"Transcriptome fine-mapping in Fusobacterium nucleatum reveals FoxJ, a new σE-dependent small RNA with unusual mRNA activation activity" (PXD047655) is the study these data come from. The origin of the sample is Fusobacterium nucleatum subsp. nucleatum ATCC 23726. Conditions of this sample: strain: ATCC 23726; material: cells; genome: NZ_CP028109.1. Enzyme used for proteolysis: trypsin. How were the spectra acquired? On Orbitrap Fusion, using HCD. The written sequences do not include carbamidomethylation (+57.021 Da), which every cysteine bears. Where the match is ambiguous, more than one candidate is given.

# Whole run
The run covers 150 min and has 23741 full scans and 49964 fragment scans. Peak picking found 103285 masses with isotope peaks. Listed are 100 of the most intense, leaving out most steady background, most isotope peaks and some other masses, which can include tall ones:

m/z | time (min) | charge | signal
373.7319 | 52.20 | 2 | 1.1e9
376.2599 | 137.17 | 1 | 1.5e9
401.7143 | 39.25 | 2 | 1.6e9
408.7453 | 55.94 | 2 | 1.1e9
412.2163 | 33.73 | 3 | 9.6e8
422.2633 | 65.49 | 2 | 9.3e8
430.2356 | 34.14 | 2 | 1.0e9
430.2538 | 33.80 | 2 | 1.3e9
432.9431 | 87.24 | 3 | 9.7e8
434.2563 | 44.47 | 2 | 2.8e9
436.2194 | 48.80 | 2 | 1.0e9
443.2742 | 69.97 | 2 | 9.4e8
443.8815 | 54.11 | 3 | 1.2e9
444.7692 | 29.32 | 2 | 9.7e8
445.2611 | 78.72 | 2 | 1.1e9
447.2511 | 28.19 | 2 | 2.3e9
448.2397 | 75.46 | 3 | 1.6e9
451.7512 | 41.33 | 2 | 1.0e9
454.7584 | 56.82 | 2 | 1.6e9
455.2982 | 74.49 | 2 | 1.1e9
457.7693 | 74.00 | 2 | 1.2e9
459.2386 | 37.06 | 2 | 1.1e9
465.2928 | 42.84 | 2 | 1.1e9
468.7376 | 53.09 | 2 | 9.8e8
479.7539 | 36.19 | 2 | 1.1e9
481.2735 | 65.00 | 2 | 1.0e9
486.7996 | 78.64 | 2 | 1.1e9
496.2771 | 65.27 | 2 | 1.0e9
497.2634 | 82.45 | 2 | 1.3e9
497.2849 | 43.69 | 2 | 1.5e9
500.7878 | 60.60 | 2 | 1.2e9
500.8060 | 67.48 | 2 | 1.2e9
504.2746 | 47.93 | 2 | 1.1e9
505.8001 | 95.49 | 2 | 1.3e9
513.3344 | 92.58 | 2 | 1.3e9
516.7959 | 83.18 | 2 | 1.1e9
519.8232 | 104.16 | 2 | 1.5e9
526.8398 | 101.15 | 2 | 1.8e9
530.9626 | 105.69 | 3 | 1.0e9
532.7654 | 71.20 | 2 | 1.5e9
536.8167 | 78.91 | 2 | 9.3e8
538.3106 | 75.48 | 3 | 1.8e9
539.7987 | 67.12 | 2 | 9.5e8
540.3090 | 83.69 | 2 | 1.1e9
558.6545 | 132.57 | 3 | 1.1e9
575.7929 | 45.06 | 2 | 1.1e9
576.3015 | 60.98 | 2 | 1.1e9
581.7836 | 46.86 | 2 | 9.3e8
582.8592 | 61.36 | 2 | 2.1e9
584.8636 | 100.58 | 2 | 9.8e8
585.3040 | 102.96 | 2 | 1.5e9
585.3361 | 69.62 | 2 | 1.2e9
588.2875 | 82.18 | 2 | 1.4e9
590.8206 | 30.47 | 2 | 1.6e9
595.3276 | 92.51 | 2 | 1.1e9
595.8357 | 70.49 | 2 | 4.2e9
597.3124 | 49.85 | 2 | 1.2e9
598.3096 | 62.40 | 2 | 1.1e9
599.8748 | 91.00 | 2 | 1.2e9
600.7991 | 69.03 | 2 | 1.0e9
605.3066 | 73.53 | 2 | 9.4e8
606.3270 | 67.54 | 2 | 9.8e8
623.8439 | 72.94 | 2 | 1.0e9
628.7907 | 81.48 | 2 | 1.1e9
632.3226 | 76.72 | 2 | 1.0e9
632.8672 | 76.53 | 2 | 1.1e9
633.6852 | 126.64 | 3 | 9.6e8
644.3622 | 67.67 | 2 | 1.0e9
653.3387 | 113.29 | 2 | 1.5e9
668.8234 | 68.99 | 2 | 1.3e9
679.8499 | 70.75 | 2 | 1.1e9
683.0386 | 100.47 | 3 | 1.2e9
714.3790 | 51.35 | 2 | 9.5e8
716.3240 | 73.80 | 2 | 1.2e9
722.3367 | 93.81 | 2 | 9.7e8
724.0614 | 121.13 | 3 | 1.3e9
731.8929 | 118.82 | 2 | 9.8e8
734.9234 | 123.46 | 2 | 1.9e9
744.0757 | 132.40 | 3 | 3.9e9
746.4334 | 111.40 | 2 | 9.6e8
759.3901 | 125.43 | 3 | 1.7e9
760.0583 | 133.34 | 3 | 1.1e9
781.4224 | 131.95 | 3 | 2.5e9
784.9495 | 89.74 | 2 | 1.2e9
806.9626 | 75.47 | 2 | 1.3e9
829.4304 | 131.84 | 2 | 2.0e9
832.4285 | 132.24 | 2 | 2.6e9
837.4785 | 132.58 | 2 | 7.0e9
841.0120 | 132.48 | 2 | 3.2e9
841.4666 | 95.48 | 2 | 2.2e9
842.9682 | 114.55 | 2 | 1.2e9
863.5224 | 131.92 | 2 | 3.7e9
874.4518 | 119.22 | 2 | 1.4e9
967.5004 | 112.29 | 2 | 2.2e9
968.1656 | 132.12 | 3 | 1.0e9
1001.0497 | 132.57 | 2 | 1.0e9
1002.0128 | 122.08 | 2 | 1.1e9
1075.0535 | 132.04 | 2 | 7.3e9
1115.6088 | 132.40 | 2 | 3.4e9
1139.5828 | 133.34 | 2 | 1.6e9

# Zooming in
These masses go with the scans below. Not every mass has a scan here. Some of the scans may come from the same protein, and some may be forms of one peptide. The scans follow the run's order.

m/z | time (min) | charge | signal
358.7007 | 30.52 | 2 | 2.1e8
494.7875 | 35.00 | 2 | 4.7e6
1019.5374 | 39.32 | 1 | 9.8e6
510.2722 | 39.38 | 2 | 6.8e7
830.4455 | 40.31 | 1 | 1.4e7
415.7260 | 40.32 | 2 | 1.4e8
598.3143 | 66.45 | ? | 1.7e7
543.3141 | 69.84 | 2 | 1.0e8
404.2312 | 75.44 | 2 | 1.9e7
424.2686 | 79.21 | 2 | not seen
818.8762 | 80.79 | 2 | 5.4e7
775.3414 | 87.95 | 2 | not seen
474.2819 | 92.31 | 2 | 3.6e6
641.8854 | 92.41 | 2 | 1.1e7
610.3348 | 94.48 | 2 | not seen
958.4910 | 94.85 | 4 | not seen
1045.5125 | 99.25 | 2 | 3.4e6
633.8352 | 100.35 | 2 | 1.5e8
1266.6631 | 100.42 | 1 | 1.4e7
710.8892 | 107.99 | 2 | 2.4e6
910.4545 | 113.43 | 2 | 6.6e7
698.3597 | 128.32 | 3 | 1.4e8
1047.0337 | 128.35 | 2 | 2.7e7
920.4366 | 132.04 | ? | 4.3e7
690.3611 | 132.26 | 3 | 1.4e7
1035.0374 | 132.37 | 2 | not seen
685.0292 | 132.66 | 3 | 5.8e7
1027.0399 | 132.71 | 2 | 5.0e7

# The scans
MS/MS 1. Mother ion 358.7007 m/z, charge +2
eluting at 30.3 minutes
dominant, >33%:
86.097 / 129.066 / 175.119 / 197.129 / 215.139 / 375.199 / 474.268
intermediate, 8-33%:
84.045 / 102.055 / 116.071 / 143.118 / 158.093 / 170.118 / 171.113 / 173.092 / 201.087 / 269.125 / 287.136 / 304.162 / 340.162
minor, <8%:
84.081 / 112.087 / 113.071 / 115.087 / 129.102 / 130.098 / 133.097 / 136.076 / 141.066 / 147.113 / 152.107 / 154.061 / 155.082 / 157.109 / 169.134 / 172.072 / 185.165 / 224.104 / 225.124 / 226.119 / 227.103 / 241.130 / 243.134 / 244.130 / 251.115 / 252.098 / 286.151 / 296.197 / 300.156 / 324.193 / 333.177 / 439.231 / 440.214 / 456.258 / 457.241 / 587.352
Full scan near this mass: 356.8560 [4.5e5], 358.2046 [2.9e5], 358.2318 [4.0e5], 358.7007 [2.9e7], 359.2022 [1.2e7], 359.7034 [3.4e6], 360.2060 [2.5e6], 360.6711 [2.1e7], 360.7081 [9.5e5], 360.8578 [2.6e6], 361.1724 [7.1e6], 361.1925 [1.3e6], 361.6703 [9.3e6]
Peak assignments: none
Top hit: no reliable match

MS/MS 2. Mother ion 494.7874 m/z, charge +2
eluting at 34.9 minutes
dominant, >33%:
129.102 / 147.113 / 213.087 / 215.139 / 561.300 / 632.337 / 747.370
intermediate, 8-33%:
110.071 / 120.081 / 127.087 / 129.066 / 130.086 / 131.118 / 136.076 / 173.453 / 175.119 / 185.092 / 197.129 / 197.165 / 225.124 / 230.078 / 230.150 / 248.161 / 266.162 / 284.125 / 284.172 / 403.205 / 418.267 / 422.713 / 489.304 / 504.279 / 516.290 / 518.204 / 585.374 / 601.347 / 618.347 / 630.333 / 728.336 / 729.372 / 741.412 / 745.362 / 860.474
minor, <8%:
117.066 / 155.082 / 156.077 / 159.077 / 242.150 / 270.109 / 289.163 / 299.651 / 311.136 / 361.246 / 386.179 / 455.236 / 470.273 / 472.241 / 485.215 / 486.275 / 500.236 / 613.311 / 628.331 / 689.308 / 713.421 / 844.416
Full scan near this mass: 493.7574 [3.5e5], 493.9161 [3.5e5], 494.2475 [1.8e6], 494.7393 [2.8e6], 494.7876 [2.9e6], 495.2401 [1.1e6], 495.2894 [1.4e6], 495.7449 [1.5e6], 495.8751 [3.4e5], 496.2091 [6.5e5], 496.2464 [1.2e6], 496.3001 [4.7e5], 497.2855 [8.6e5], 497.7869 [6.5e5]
Peak assignments: 129.102 -> y1-H2O+, 130.086 -> y1-NH3+, 147.113 -> y1+, 230.150 -> y2-H2O+, 248.161 -> y2+, 361.246 -> y3+, 418.267 -> y4+, 486.275 -> precursor-NH3++, 489.304 -> y5+, 618.347 -> y6+, 628.331 -> b6+, 713.421 -> a7+, 729.372 -> y7-H2O+, 741.412 -> b7+, 860.474 -> y8+
Top hit: KLEEAGLTK
Probability: 99%

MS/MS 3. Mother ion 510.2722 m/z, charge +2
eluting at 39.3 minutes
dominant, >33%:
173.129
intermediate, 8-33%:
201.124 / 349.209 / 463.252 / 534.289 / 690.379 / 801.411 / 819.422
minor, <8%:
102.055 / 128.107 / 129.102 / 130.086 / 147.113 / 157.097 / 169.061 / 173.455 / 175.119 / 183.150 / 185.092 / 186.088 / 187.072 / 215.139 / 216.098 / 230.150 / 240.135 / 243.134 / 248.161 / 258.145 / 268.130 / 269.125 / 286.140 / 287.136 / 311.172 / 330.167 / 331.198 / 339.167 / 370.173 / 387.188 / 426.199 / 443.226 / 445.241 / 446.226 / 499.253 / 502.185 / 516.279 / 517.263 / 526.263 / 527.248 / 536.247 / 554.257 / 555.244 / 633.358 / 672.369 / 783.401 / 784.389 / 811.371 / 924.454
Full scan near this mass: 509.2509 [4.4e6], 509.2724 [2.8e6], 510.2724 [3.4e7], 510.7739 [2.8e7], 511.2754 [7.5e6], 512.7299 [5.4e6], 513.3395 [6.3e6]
Peak assignments: 102.055 -> Imm-E, 129.102 -> y1-H2O+, 130.086 -> y1-NH3+, 147.113 -> y1+, 157.097 -> internal GV, 169.061 -> internal EG-H2O, 173.129 -> a2+, 186.088 -> internal AN, 187.072 -> internal EG, 201.124 -> b2+, 215.139 -> internal LE-CO, 216.098 -> internal NT, 230.150 -> y2-H2O+, 243.134 -> internal LE, 248.161 -> y2+, 268.130 -> internal EGV-H2O, 269.125 -> internal ANT-H2O, 286.140 -> internal EGV, 287.136 -> internal ANT, 330.167 -> b3+, 331.198 -> y3-H2O+, 349.209 -> y3+, 387.188 -> b4+, 445.241 -> y4-H2O+, 446.226 -> y4-NH3+, 463.252 -> y4+, 516.279 -> y5-H2O+, 517.263 -> y5-NH3+, 534.289 -> y5+, 633.358 -> y6+, 672.369 -> y7-H2O+, 690.379 -> y7+, 801.411 -> y8-H2O+, 819.422 -> y8+
Top hit: SLEGVANTTK
Probability: 99%

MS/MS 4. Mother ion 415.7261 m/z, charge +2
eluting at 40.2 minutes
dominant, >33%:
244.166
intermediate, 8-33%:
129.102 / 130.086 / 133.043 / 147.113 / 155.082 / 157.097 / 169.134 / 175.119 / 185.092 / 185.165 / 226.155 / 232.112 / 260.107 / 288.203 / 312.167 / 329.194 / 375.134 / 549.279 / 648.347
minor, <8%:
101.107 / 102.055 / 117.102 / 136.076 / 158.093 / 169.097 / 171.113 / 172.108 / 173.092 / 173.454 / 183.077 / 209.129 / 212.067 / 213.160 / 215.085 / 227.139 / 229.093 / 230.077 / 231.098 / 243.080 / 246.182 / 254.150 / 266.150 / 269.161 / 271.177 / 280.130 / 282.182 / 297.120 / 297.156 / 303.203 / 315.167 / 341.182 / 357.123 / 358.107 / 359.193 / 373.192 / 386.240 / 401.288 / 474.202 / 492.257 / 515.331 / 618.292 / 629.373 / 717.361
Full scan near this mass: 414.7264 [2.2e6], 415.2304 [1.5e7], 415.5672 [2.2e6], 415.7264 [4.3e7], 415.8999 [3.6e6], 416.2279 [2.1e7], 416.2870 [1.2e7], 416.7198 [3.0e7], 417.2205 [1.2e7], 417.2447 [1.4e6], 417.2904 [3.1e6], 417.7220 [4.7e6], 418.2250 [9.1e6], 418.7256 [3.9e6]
Peak assignments: 101.107 -> Imm-K, 129.102 -> y1-H2O+, 130.086 -> y1-NH3+, 133.043 -> Imm-C(cam), 147.113 -> y1+, 185.165 -> a2+, 213.160 -> b2+, 226.155 -> y2-H2O+, 227.139 -> y2-NH3+, 244.166 -> y2+, 341.182 -> y3-H2O+, 359.193 -> y3+, 373.192 -> b3+, 375.134 -> internal CVD, 474.202 -> internal VCVD, 618.292 -> y5+, 717.361 -> y6+
Top hit: IVCVDPK
Probability: 99%
Likely co-fragmented peptide: SPVGYPGR (2+, m/z 416.72): 175.119 -> y1+, 185.092 -> b2+, 329.194 -> y3+, 492.257 -> y4+, 549.279 -> y5+, 648.347 -> y6+

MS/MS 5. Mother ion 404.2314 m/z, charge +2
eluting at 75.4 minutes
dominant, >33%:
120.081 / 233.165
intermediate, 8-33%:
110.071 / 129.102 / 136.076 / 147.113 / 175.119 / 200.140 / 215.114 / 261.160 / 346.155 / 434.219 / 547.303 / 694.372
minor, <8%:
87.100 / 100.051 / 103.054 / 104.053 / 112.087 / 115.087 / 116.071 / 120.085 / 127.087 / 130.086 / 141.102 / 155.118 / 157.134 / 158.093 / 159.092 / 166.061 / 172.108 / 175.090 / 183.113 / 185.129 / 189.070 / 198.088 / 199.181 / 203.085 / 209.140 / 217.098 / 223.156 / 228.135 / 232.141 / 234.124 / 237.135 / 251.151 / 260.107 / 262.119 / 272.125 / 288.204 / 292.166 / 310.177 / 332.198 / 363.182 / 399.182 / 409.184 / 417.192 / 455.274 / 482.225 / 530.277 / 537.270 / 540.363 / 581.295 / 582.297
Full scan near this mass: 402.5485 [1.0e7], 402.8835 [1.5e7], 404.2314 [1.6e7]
Peak assignments: 104.053 -> Imm-M, 112.087 -> Imm-R-NH3, 120.081 -> Imm-F, 157.134 -> internal IA-CO, 158.093 -> y1-NH3+, 175.090 -> internal AM-CO, 175.119 -> y1+, 185.129 -> internal IA, 189.070 -> internal MG, 203.085 -> internal AM, 215.114 -> y2-NH3+, 232.141 -> y2+, 233.165 -> a2+, 260.107 -> internal AMG, 261.160 -> b2+, 332.198 -> internal FIA, 346.155 -> y3-NH3+, 363.182 -> y3+, 417.192 -> y4-NH3+, 434.219 -> y4+, 530.277 -> y5-NH3+, 547.303 -> y5+, 694.372 -> y6+
Top hit: LFIAMGR
Probability: 99%

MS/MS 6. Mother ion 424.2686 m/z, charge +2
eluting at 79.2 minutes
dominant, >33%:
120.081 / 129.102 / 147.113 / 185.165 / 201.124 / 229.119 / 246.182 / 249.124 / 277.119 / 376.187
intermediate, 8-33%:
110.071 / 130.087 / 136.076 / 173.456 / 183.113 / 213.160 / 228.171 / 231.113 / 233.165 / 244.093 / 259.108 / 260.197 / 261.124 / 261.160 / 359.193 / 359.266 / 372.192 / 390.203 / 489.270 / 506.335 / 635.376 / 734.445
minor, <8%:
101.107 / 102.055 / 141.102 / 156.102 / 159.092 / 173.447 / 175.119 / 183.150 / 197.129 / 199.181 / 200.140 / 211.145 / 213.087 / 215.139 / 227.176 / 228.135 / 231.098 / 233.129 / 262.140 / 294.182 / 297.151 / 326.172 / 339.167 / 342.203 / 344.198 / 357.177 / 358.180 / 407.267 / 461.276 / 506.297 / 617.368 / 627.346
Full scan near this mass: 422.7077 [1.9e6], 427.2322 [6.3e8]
Peak assignments: 101.107 -> Imm-K, 102.055 -> Imm-E, 120.081 -> Imm-F, 129.102 -> y1-H2O+, 130.087 -> y1-NH3+, 147.113 -> y1+, 185.165 -> a2+, 213.160 -> b2+, 228.171 -> y2-H2O+, 246.182 -> y2+, 342.203 -> b3+, 359.266 -> y3+, 372.192 -> internal EFI-H2O, 376.187 -> internal VEF, 390.203 -> internal EFI, 461.276 -> a4+, 489.270 -> b4+, 506.335 -> y4+, 617.368 -> y5-H2O+, 635.376 -> y5+, 734.445 -> y6+
Top hit: LVEFIVK
Probability: 99%

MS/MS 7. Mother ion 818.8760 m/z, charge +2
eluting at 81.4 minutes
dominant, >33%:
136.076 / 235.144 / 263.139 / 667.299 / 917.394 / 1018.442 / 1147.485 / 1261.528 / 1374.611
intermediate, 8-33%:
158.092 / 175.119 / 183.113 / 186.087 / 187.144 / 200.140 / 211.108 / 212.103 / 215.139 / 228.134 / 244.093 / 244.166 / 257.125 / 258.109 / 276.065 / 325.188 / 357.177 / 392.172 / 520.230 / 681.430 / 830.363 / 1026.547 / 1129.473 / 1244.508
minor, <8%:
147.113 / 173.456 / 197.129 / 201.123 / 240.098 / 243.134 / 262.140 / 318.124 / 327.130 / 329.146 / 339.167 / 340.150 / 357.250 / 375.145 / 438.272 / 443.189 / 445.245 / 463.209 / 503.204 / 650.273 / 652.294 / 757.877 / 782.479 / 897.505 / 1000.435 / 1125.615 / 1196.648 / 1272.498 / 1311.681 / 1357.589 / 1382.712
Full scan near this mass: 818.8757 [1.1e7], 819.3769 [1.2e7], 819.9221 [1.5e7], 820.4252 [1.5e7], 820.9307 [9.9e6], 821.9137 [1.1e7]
Peak assignments: 136.076 -> Imm-Y, 158.092 -> y1-NH3+, 175.119 -> y1+, 186.087 -> internal GAG, 200.140 -> internal LN-CO, 228.134 -> internal LN, 235.144 -> a2+, 244.093 -> internal NE, 263.139 -> b2+, 318.124 -> y2-NH3+, 339.167 -> internal LNE-H2O, 357.177 -> internal LNE, 375.145 -> y3-NH3+, 392.172 -> y3+, 463.209 -> y4+, 503.204 -> y5-NH3+, 520.230 -> y5+, 650.273 -> y6-NH3+, 667.299 -> y6+, 830.363 -> y7+, 917.394 -> y8+, 1000.435 -> y9-H2O+, 1018.442 -> y9+, 1129.473 -> y10-H2O+, 1147.485 -> y10+, 1244.508 -> y11-NH3+, 1261.528 -> y11+, 1357.589 -> y12-NH3+, 1374.611 -> y12+
Top hit: YVLNETSYFGAGCR
Probability: 99%

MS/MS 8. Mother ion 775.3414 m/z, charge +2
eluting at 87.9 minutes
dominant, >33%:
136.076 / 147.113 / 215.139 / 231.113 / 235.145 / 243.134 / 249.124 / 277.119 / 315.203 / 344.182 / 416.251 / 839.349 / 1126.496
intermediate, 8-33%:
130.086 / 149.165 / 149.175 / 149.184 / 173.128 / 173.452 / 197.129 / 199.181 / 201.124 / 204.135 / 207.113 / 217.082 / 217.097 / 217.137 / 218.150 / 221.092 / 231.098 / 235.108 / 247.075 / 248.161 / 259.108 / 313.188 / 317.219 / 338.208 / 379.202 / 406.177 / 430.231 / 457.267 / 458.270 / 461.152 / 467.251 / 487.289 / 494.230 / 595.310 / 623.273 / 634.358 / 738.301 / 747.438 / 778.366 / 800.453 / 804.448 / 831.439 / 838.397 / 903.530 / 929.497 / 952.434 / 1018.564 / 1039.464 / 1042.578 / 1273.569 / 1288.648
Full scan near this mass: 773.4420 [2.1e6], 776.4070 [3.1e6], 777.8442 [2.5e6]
Peak assignments: 130.086 -> y1-NH3+, 147.113 -> y1+, 248.161 -> y2+, 249.124 -> a2+, 259.108 -> b2-H2O+, 277.119 -> b2+, 379.202 -> y3+, 406.177 -> b3-H2O+, 461.152 -> internal TDED, 494.230 -> y4+, 623.273 -> y5+, 738.301 -> y6+, 839.349 -> y7+, 952.434 -> y8+, 1039.464 -> y9+, 1126.496 -> y10+, 1273.569 -> y11+
Top hit: EFFSSLTDEDMTK
Probability: 99%

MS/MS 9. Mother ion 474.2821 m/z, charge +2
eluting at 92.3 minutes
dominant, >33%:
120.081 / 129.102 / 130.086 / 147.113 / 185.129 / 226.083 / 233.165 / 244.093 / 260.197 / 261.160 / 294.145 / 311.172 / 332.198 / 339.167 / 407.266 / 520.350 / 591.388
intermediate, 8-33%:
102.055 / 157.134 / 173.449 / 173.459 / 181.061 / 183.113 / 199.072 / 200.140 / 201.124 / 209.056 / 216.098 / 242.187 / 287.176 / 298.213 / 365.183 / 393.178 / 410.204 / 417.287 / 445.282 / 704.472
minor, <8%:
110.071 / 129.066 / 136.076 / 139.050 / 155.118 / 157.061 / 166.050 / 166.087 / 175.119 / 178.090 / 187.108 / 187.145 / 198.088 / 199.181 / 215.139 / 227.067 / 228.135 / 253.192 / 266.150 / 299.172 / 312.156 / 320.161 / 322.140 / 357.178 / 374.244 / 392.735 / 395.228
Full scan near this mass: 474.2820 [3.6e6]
Peak assignments: 102.055 -> a1+, 120.081 -> Imm-F, 129.102 -> y1-H2O+, 130.086 -> y1-NH3+, 147.113 -> y1+, 157.134 -> internal IA-CO, 185.129 -> internal IA, 200.140 -> internal NI-CO, 216.098 -> a2+, 226.083 -> b2-H2O+, 227.067 -> b2-NH3+, 228.135 -> internal NI, 233.165 -> internal LF-CO, 242.187 -> y2-H2O+, 244.093 -> b2+, 260.197 -> y2+, 261.160 -> internal LF, 298.213 -> internal IAL, 299.172 -> internal NIA, 332.198 -> internal ALF, 339.167 -> b3-H2O+, 357.178 -> b3+, 374.244 -> internal LFL, 407.266 -> y3+, 410.204 -> b4-H2O+, 445.282 -> internal IALF, 520.350 -> y4+, 591.388 -> y5+, 704.472 -> y6+
Top hit: ENIALFLK
Probability: 99%

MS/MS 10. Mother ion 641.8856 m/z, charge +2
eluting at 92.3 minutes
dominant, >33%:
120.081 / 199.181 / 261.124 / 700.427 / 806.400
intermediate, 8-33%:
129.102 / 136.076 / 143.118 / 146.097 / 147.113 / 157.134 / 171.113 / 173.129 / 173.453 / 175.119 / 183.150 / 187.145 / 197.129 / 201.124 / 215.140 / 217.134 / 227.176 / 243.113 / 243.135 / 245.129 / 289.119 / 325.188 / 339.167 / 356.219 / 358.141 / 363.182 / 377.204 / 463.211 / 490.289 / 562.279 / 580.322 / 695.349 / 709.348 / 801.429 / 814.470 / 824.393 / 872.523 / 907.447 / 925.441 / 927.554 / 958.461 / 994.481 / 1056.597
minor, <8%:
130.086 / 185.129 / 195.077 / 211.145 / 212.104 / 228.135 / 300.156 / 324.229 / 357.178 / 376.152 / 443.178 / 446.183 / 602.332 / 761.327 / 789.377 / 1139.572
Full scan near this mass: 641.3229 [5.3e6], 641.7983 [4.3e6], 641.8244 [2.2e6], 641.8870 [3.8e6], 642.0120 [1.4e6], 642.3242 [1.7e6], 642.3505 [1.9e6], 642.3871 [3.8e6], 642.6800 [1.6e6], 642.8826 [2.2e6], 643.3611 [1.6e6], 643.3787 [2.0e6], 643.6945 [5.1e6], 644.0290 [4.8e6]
Peak assignments: 129.102 -> y1-H2O+, 130.086 -> y1-NH3+, 147.113 -> y1+, 199.181 -> a2+, 227.176 -> b2+, 324.229 -> internal PIL, 325.188 -> internal LNP, 339.167 -> internal ELN-H2O, 356.219 -> b3+, 357.178 -> internal ELN, 377.204 -> y3+, 490.289 -> y4+, 700.427 -> y6+, 814.470 -> y7+, 927.554 -> y8+, 1056.597 -> y9+
Top hit: IIELNPILTEK
Probability: 99%

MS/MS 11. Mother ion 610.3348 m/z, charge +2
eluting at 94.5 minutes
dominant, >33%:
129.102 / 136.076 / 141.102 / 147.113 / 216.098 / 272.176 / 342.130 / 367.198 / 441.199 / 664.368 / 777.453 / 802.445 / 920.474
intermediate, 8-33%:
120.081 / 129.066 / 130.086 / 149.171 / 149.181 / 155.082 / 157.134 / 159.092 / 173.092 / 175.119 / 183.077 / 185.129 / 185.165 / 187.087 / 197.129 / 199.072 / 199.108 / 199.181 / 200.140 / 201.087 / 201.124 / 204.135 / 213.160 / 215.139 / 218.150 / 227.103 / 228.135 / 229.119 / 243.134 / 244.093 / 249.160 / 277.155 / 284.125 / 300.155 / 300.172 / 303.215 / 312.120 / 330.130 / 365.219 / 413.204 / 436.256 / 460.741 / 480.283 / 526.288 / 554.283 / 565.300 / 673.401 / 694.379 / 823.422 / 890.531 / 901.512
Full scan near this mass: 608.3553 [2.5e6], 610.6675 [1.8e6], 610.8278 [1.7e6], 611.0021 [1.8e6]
Peak assignments: 120.081 -> Imm-F, 129.102 -> y1-H2O+, 130.086 -> y1-NH3+, 147.113 -> y1+, 173.092 -> a2+, 183.077 -> b2-H2O+, 200.140 -> y2-H2O+, 201.087 -> b2+, 201.124 -> y2-NH3+, 218.150 -> y2+, 300.155 -> internal VEA, 312.120 -> b3-H2O+, 330.130 -> b3+, 365.219 -> y3+, 436.256 -> y4+, 565.300 -> y5+, 664.368 -> y6+, 777.453 -> y7+, 890.531 -> y8+
Top hit: EAEIIVEAFAK
Probability: 99%

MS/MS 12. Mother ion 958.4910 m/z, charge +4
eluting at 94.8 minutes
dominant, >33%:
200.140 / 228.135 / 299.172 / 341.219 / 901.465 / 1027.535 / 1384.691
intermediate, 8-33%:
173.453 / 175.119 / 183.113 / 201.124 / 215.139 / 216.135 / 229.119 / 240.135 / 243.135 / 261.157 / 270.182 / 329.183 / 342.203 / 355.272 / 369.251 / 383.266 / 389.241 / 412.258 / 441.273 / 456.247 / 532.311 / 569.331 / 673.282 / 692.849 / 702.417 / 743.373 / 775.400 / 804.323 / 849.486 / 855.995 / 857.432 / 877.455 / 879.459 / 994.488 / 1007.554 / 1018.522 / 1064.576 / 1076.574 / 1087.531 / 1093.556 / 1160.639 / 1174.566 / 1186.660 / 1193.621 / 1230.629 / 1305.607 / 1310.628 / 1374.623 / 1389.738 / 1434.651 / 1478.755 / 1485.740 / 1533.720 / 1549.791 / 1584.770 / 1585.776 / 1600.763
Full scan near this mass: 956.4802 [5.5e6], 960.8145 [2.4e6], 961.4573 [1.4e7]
Peak assignments: none
Top hit: unknown

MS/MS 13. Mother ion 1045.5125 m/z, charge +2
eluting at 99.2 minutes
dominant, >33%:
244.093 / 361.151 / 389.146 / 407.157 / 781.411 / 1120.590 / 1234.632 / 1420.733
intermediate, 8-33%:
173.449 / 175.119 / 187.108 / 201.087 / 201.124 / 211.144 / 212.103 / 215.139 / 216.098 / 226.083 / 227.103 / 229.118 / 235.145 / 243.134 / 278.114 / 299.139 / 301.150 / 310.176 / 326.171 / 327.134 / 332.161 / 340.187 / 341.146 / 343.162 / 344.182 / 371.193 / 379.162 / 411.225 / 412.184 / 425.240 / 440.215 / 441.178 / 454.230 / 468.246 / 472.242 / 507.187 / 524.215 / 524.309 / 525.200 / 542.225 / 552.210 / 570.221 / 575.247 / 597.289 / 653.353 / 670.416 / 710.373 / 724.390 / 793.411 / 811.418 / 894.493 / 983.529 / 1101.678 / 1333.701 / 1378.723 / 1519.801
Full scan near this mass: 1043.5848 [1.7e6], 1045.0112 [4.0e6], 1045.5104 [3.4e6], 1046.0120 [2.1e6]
Peak assignments: none
Top hit: unidentified
Part of the spectrum fits: ENYYVSVNPEIGAELTYK (2+, m/z 1045.01): 244.093 -> b2+, 310.176 -> y2+, 407.157 -> b3+, 411.225 -> y3+, 524.309 -> y4+, 570.221 -> b4+, 653.353 -> y5+, 724.390 -> y6+, 781.411 -> y7+, 894.493 -> y8+, 1120.590 -> y10+, 1234.632 -> y11+, 1333.701 -> y12+, 1420.733 -> y13+, 1519.801 -> y14+

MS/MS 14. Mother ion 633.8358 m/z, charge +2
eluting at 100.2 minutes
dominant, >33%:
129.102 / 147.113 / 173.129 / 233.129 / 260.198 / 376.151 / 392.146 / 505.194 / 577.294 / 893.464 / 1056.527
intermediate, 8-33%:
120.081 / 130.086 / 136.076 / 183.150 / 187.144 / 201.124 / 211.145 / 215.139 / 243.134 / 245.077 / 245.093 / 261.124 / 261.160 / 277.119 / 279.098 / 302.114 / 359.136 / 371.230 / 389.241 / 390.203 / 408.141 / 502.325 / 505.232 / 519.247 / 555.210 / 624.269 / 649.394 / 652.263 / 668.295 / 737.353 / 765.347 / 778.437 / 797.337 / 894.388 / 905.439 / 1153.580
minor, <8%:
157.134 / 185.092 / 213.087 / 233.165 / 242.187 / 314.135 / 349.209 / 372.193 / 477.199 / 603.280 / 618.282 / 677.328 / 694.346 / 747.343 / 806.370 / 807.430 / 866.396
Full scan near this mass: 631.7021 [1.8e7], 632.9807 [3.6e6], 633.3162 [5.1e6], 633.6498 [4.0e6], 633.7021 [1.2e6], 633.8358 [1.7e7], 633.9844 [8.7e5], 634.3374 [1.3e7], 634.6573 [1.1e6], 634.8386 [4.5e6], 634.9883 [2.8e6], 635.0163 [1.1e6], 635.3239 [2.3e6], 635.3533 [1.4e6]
Peak assignments: 120.081 -> Imm-F, 129.102 -> y1-H2O+, 130.086 -> y1-NH3+, 136.076 -> Imm-Y, 147.113 -> y1+, 183.150 -> a2+, 211.145 -> b2+, 215.139 -> internal LE-CO, 233.129 -> internal PY-CO, 233.165 -> internal FL-CO, 242.187 -> y2-H2O+, 243.134 -> internal LE, 245.077 -> internal DE, 260.198 -> y2+, 261.124 -> internal PY, 261.160 -> internal FL, 277.119 -> internal EF, 279.098 -> internal YD, 371.230 -> y3-H2O+, 372.193 -> internal EFL-H2O, 376.151 -> internal PYD, 389.241 -> y3+, 390.203 -> internal EFL, 392.146 -> internal DEF, 408.141 -> internal YDE, 502.325 -> y4+, 505.194 -> internal PYDE, 505.232 -> internal DEFL, 519.247 -> internal EFLE, 555.210 -> internal YDEF, 577.294 -> y9++, 618.282 -> b5+, 649.394 -> y5+, 652.263 -> internal PYDEF, 737.353 -> a6+, 747.343 -> b6-H2O+, 765.347 -> b6+, 778.437 -> y6+, 893.464 -> y7+, 1056.527 -> y8+, 1153.580 -> y9+
Top hit: IPYDEFLEIK
Probability: 99%

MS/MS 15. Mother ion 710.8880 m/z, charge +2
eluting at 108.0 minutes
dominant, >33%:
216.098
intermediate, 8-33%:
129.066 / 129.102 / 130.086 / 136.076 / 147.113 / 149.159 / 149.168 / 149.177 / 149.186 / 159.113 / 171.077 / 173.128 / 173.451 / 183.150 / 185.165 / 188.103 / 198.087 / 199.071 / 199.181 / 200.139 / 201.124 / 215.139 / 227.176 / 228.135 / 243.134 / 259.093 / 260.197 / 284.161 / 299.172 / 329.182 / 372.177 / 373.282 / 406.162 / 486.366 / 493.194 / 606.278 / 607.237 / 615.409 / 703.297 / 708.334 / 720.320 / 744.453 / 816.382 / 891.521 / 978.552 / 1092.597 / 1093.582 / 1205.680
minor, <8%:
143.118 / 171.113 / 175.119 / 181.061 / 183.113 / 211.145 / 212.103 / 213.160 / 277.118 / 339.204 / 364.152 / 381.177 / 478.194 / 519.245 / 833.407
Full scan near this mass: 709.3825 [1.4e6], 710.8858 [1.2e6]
Peak assignments: 129.102 -> y1-H2O+, 130.086 -> y1-NH3+, 147.113 -> y1+, 188.103 -> a2+, 198.087 -> b2-H2O+, 199.071 -> b2-NH3+, 216.098 -> b2+, 260.197 -> y2+, 329.182 -> b3+, 364.152 -> internal SFE, 372.177 -> internal EEI, 373.282 -> y3+, 406.162 -> internal FEE, 478.194 -> internal NSFE, 486.366 -> y4+, 493.194 -> internal SFEE, 519.245 -> internal FEEI, 615.409 -> y5+, 744.453 -> y6+, 891.521 -> y7+, 978.552 -> y8+, 1092.597 -> y9+, 1205.680 -> y10+
Top hit: TNLNSFEEILIK
Probability: 99%

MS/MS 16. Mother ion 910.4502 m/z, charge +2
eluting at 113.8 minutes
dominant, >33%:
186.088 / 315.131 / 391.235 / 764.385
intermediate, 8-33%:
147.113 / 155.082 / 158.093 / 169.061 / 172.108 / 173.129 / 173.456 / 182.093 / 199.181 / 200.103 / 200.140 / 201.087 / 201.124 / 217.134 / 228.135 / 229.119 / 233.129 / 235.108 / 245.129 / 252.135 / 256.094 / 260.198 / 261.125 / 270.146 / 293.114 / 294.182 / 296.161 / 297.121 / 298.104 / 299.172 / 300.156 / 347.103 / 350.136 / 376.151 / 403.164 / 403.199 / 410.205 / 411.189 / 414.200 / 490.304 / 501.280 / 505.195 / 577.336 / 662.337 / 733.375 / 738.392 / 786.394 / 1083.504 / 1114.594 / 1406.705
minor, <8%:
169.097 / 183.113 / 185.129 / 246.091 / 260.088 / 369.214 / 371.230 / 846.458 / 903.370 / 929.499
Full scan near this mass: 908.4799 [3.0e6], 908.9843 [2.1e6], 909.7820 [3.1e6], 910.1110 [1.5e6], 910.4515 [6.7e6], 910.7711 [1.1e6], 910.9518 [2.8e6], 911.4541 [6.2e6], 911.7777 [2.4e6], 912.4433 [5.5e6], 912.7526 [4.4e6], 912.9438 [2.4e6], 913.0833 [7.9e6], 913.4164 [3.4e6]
Peak assignments: 147.113 -> y1+, 158.093 -> a2+, 169.061 -> b2-NH3+, 186.088 -> b2+, 201.087 -> internal AE, 201.124 -> internal EV-CO, 217.134 -> internal PF-CO, 229.119 -> internal EV, 235.108 -> internal FS, 245.129 -> internal PF, 293.114 -> internal YE, 294.182 -> y2+, 297.121 -> b3-H2O+, 298.104 -> b3-NH3+, 300.156 -> internal AEV, 315.131 -> b3+, 350.136 -> internal YEG, 391.235 -> y3+, 414.200 -> b4+, 490.304 -> y4+, 577.336 -> y5+, 1114.594 -> y10+, 1406.705 -> y12+
Top hit: NAEVYEGFSFVSVPFK
Probability: 99%

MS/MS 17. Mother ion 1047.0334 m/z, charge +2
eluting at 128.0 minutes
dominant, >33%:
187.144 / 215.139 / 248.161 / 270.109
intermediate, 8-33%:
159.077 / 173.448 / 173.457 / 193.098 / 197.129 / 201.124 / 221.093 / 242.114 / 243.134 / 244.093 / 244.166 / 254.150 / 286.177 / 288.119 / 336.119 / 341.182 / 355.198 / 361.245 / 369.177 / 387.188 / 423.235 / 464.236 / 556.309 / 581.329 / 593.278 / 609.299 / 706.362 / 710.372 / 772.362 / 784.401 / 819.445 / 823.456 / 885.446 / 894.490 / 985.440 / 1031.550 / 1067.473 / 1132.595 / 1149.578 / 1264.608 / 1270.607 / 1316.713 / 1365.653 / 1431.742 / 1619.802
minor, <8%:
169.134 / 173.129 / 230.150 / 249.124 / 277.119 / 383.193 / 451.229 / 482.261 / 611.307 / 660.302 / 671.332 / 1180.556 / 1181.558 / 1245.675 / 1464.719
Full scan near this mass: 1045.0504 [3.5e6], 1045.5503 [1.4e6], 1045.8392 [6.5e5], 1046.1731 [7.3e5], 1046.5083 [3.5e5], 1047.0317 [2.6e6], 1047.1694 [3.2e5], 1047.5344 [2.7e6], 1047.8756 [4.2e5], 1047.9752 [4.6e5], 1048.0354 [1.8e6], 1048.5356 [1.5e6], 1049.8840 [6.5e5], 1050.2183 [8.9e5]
Peak assignments: 159.077 -> internal AS, 187.144 -> a2+, 193.098 -> internal GY-CO, 197.129 -> b2-H2O+, 215.139 -> b2+, 221.093 -> internal GY, 230.150 -> y2-H2O+, 243.134 -> internal IE, 248.161 -> y2+, 286.177 -> b3+, 355.198 -> b4-H2O+, 361.245 -> y3+, 423.235 -> internal ALTH, 451.229 -> internal HAIE, 581.329 -> y5+, 710.372 -> y6+, 823.456 -> y7+, 894.490 -> y8+, 1031.550 -> y9+, 1132.595 -> y10+, 1181.558 -> b12-H2O+, 1245.675 -> y11+, 1270.607 -> b13+, 1316.713 -> y12+, 1431.742 -> y13+, 1619.802 -> y15+
Top hit: TIASTGMDALTHAIEGYITK
Probability: 99%
Likely co-fragmented peptide: DATVLEVTDGCLLIETSEK (2+, m/z 1047.02): 288.119 -> b3+, 387.188 -> b4+, 464.236 -> y4+, 593.278 -> y5+, 706.362 -> y6+, 819.445 -> y7+, 1149.578 -> y10+, 1264.608 -> y11+, 1365.653 -> y12+, 1464.719 -> y13+

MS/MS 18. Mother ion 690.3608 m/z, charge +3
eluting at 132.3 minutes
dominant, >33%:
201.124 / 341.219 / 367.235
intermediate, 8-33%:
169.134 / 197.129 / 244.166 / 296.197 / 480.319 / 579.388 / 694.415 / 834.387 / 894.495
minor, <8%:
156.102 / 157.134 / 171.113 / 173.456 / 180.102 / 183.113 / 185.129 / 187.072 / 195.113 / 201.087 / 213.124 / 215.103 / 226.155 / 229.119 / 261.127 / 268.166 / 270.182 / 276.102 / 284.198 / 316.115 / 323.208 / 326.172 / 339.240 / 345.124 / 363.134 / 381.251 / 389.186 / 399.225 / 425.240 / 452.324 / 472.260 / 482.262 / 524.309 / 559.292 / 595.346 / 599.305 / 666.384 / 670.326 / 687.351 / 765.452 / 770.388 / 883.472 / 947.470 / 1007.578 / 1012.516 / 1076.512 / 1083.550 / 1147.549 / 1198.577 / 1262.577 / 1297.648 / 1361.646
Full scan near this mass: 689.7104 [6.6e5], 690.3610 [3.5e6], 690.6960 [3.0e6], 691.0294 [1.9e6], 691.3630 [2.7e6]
Peak assignments: 157.134 -> internal AI-CO, 169.134 -> internal PV-CO, 171.113 -> y3++, 185.129 -> internal AI, 187.072 -> internal DA, 195.113 -> internal PP, 197.129 -> internal PV, 201.087 -> internal AE, 201.124 -> a2+, 215.103 -> internal VD, 226.155 -> y2-H2O+, 229.119 -> b2+, 244.166 -> y2+, 261.127 -> internal LM(+15.99), 270.182 -> internal VVA, 276.102 -> internal M(+15.99)Q, 284.198 -> internal VAI, 296.197 -> internal PVV, 316.115 -> internal DAE, 323.208 -> y3-H2O+, 326.172 -> b3+, 341.219 -> y3+, 345.124 -> internal M(+15.99)QS-H2O, 363.134 -> internal M(+15.99)QS, 367.235 -> internal PVVA, 389.186 -> internal LM(+15.99)Q, 399.225 -> internal AIVD, 425.240 -> b4+, 472.260 -> y4+, 480.319 -> internal PVVAI, 524.309 -> b5+, 559.292 -> y5+, 579.388 -> internal PVVAIV, 595.346 -> b6+, 670.326 -> y6-NH3+, 687.351 -> y6+, 770.388 -> y7-CH4SO+, 834.387 -> y7+, 883.472 -> y8-CH4SO+, 947.470 -> y8+, 1012.516 -> y9-CH4SO+, 1076.512 -> y9+, 1083.550 -> y10-CH4SO+, 1147.549 -> y10+, 1198.577 -> y11-CH4SO+, 1262.577 -> y11+, 1297.648 -> y12-CH4SO+, 1361.646 -> y12+
Top hit: DIPVVAIVDAELM(+15.99)QSMPPK
Probability: 99%

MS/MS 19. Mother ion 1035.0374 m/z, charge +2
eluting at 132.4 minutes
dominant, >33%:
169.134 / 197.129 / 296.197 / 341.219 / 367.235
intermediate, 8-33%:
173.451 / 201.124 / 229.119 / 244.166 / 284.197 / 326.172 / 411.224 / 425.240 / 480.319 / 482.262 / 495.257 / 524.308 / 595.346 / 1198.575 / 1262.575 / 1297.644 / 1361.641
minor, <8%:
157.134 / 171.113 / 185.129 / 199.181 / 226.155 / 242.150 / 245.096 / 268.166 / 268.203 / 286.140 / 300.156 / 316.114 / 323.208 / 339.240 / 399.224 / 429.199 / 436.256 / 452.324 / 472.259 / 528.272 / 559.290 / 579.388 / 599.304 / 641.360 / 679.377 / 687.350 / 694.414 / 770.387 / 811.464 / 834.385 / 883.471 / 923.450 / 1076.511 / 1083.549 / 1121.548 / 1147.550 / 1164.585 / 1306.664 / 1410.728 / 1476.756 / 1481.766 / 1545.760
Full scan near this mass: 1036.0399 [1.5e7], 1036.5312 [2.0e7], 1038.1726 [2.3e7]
The same neutral mass as scan 18, at another charge and at about the same time. Shared peaks include scan 18's y4+, y5+, y6+, y7+, y9+, y10+, y11+ and y12+.
Peak assignments: 201.124 -> a2+, 226.155 -> y2-H2O+, 229.119 -> b2+, 244.166 -> y2+, 284.197 -> internal VAI, 286.140 -> internal VDA, 296.197 -> internal PVV, 316.114 -> internal DAE, 323.208 -> y3-H2O+, 326.172 -> b3+, 341.219 -> y3+, 367.235 -> internal PVVA, 399.224 -> internal AIVD, 425.240 -> b4+, 429.199 -> internal DAEL, 472.259 -> y4+, 480.319 -> internal PVVAI, 524.308 -> b5+, 559.290 -> y5+, 579.388 -> internal PVVAIV, 595.346 -> b6+, 687.350 -> y6+, 770.387 -> y7-CH4SO+, 834.385 -> y7+, 883.471 -> y8-CH4SO+, 1076.511 -> y9+, 1083.549 -> y10-CH4SO+, 1147.550 -> y10+, 1198.575 -> y11-CH4SO+, 1262.575 -> y11+, 1297.644 -> y12-CH4SO+, 1361.641 -> y12+, 1410.728 -> y13-CH4SO+, 1481.766 -> y14-CH4SO+, 1545.760 -> y14+
Top hit: DIPVVAIVDAELM(+15.99)QSMPPK
Probability: 99%

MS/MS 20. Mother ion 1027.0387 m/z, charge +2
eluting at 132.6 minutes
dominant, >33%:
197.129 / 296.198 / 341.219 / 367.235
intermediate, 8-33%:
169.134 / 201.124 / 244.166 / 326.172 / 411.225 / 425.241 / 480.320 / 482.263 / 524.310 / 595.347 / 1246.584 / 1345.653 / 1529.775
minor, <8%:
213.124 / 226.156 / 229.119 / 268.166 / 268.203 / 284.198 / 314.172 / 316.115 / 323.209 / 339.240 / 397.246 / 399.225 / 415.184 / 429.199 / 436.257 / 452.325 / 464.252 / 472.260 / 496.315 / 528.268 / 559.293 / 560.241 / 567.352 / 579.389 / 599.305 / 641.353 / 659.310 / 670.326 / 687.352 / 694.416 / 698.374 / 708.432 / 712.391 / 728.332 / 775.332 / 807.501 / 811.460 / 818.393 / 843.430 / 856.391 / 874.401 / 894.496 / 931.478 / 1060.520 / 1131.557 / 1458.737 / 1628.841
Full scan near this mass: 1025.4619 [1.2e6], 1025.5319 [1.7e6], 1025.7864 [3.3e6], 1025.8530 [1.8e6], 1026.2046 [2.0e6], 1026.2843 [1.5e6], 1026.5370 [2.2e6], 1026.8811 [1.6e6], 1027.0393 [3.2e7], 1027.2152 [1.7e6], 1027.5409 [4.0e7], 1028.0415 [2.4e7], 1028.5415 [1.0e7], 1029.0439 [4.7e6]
Relative to scan 19, this peptide measures about 16.00 Da lighter. The peaks in common include that scan's b4+, b5+, b6+, y2+, y3+, y4+, y5+ and y6+. Shifted by that mass: that scan's y7+ to 818.393, y9+ to 1060.520, y10+ to 1131.557, y11+ to 1246.584, y12+ to 1345.653.
Peak assignments: 169.134 -> internal PV-CO, 197.129 -> internal PV, 201.124 -> a2+, 226.156 -> y2-H2O+, 229.119 -> b2+, 244.166 -> y2+, 284.198 -> internal VAI, 296.198 -> internal PVV, 314.172 -> internal AEL, 316.115 -> internal DAE, 323.209 -> y3-H2O+, 326.172 -> b3+, 341.219 -> y3+, 367.235 -> internal PVVA, 397.246 -> a4+, 399.225 -> internal AIVD, 415.184 -> internal VDAE, 425.241 -> b4+, 429.199 -> internal DAEL, 472.260 -> y4+, 480.320 -> internal PVVAI, 496.315 -> a5+, 524.310 -> b5+, 559.293 -> y5+, 567.352 -> a6+, 579.389 -> internal PVVAIV, 595.347 -> b6+, 670.326 -> y6-NH3+, 687.352 -> y6+, 708.432 -> b7+, 807.501 -> b8+, 818.393 -> y7+, 931.478 -> y8+, 1060.520 -> y9+, 1131.557 -> y10+, 1246.584 -> y11+, 1345.653 -> y12+, 1458.737 -> y13+, 1529.775 -> y14+, 1628.841 -> y15+
Top hit: DIPVVAIVDAELMQSMPPK
Probability: 99%

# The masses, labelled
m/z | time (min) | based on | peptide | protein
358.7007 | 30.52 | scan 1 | no label | -
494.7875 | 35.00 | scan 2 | KLEEAGLTK | PRD domain protein (D5RC29)
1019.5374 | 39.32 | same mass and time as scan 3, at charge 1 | SLEGVANTTK | Alcohol dehydrogenase, iron-dependent (D5RB58)
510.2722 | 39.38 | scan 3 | SLEGVANTTK | Alcohol dehydrogenase, iron-dependent (D5RB58)
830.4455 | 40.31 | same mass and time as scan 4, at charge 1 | IVCVDPK | Alcohol dehydrogenase, iron-dependent (D5RB58)
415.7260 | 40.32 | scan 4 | IVCVDPK | Alcohol dehydrogenase, iron-dependent (D5RB58)
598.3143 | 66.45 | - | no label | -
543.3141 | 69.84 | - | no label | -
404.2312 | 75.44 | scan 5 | LFIAMGR | RNA helicase (D5RDE1)
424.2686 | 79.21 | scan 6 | LVEFIVK | RNA helicase (D5RDE1)
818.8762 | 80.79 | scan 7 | YVLNETSYFGAGCR | Alcohol dehydrogenase, iron-dependent (D5RB58)
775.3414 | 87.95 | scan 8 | EFFSSLTDEDMTK | PRD domain protein (D5RC29)
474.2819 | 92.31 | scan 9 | ENIALFLK | PRD domain protein (D5RC29)
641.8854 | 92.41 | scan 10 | IIELNPILTEK | PRD domain protein (D5RC29)
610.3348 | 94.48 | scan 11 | EAEIIVEAFAK | RNA helicase (D5RDE1)
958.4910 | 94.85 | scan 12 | no label | -
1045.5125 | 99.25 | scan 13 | no label | -
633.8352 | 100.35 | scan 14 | IPYDEFLEIK | Alcohol dehydrogenase, iron-dependent (D5RB58)
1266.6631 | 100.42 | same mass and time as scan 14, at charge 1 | IPYDEFLEIK | Alcohol dehydrogenase, iron-dependent (D5RB58)
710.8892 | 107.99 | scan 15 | TNLNSFEEILIK | PRD domain protein (D5RC29)
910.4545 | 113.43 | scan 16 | NAEVYEGFSFVSVPFK | RNA helicase (D5RDE1)
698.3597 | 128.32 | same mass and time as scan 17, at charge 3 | TIASTGMDALTHAIEGYITK | Alcohol dehydrogenase, iron-dependent (D5RB58)
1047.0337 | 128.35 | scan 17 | TIASTGMDALTHAIEGYITK | Alcohol dehydrogenase, iron-dependent (D5RB58)
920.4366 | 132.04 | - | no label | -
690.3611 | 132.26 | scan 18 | DIPVVAIVDAELM(+15.99)QSMPPK | Alcohol dehydrogenase, iron-dependent (D5RB58)
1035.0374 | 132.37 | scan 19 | DIPVVAIVDAELM(+15.99)QSMPPK | Alcohol dehydrogenase, iron-dependent (D5RB58)
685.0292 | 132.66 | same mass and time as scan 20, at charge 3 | DIPVVAIVDAELMQSMPPK | Alcohol dehydrogenase, iron-dependent (D5RB58)
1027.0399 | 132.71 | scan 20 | DIPVVAIVDAELMQSMPPK | Alcohol dehydrogenase, iron-dependent (D5RB58)

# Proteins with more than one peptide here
- Scans 2, 8, 9, 10 and 15: 5 peptides of PRD domain protein (HMPREF0397_0764, D5RC29). These scans cover residues 55-67, 404-411, 463-473, 477-485 and 545-556 of its 668 residues.
- Scans 3, 4, 7, 14, 17, 18, 19 and 20: 6 peptides of Alcohol dehydrogenase, iron-dependent (HMPREF0397_0443, D5RB58). These scans cover residues 4-17, 58-67, 119-128 and 161-206 of its 234 residues.
- Scans 5, 6, 11 and 16: 4 peptides of RNA helicase (HMPREF0397_1226, D5RDE1). These scans cover residues 454-460, 469-475 and 486-512 of its 528 residues.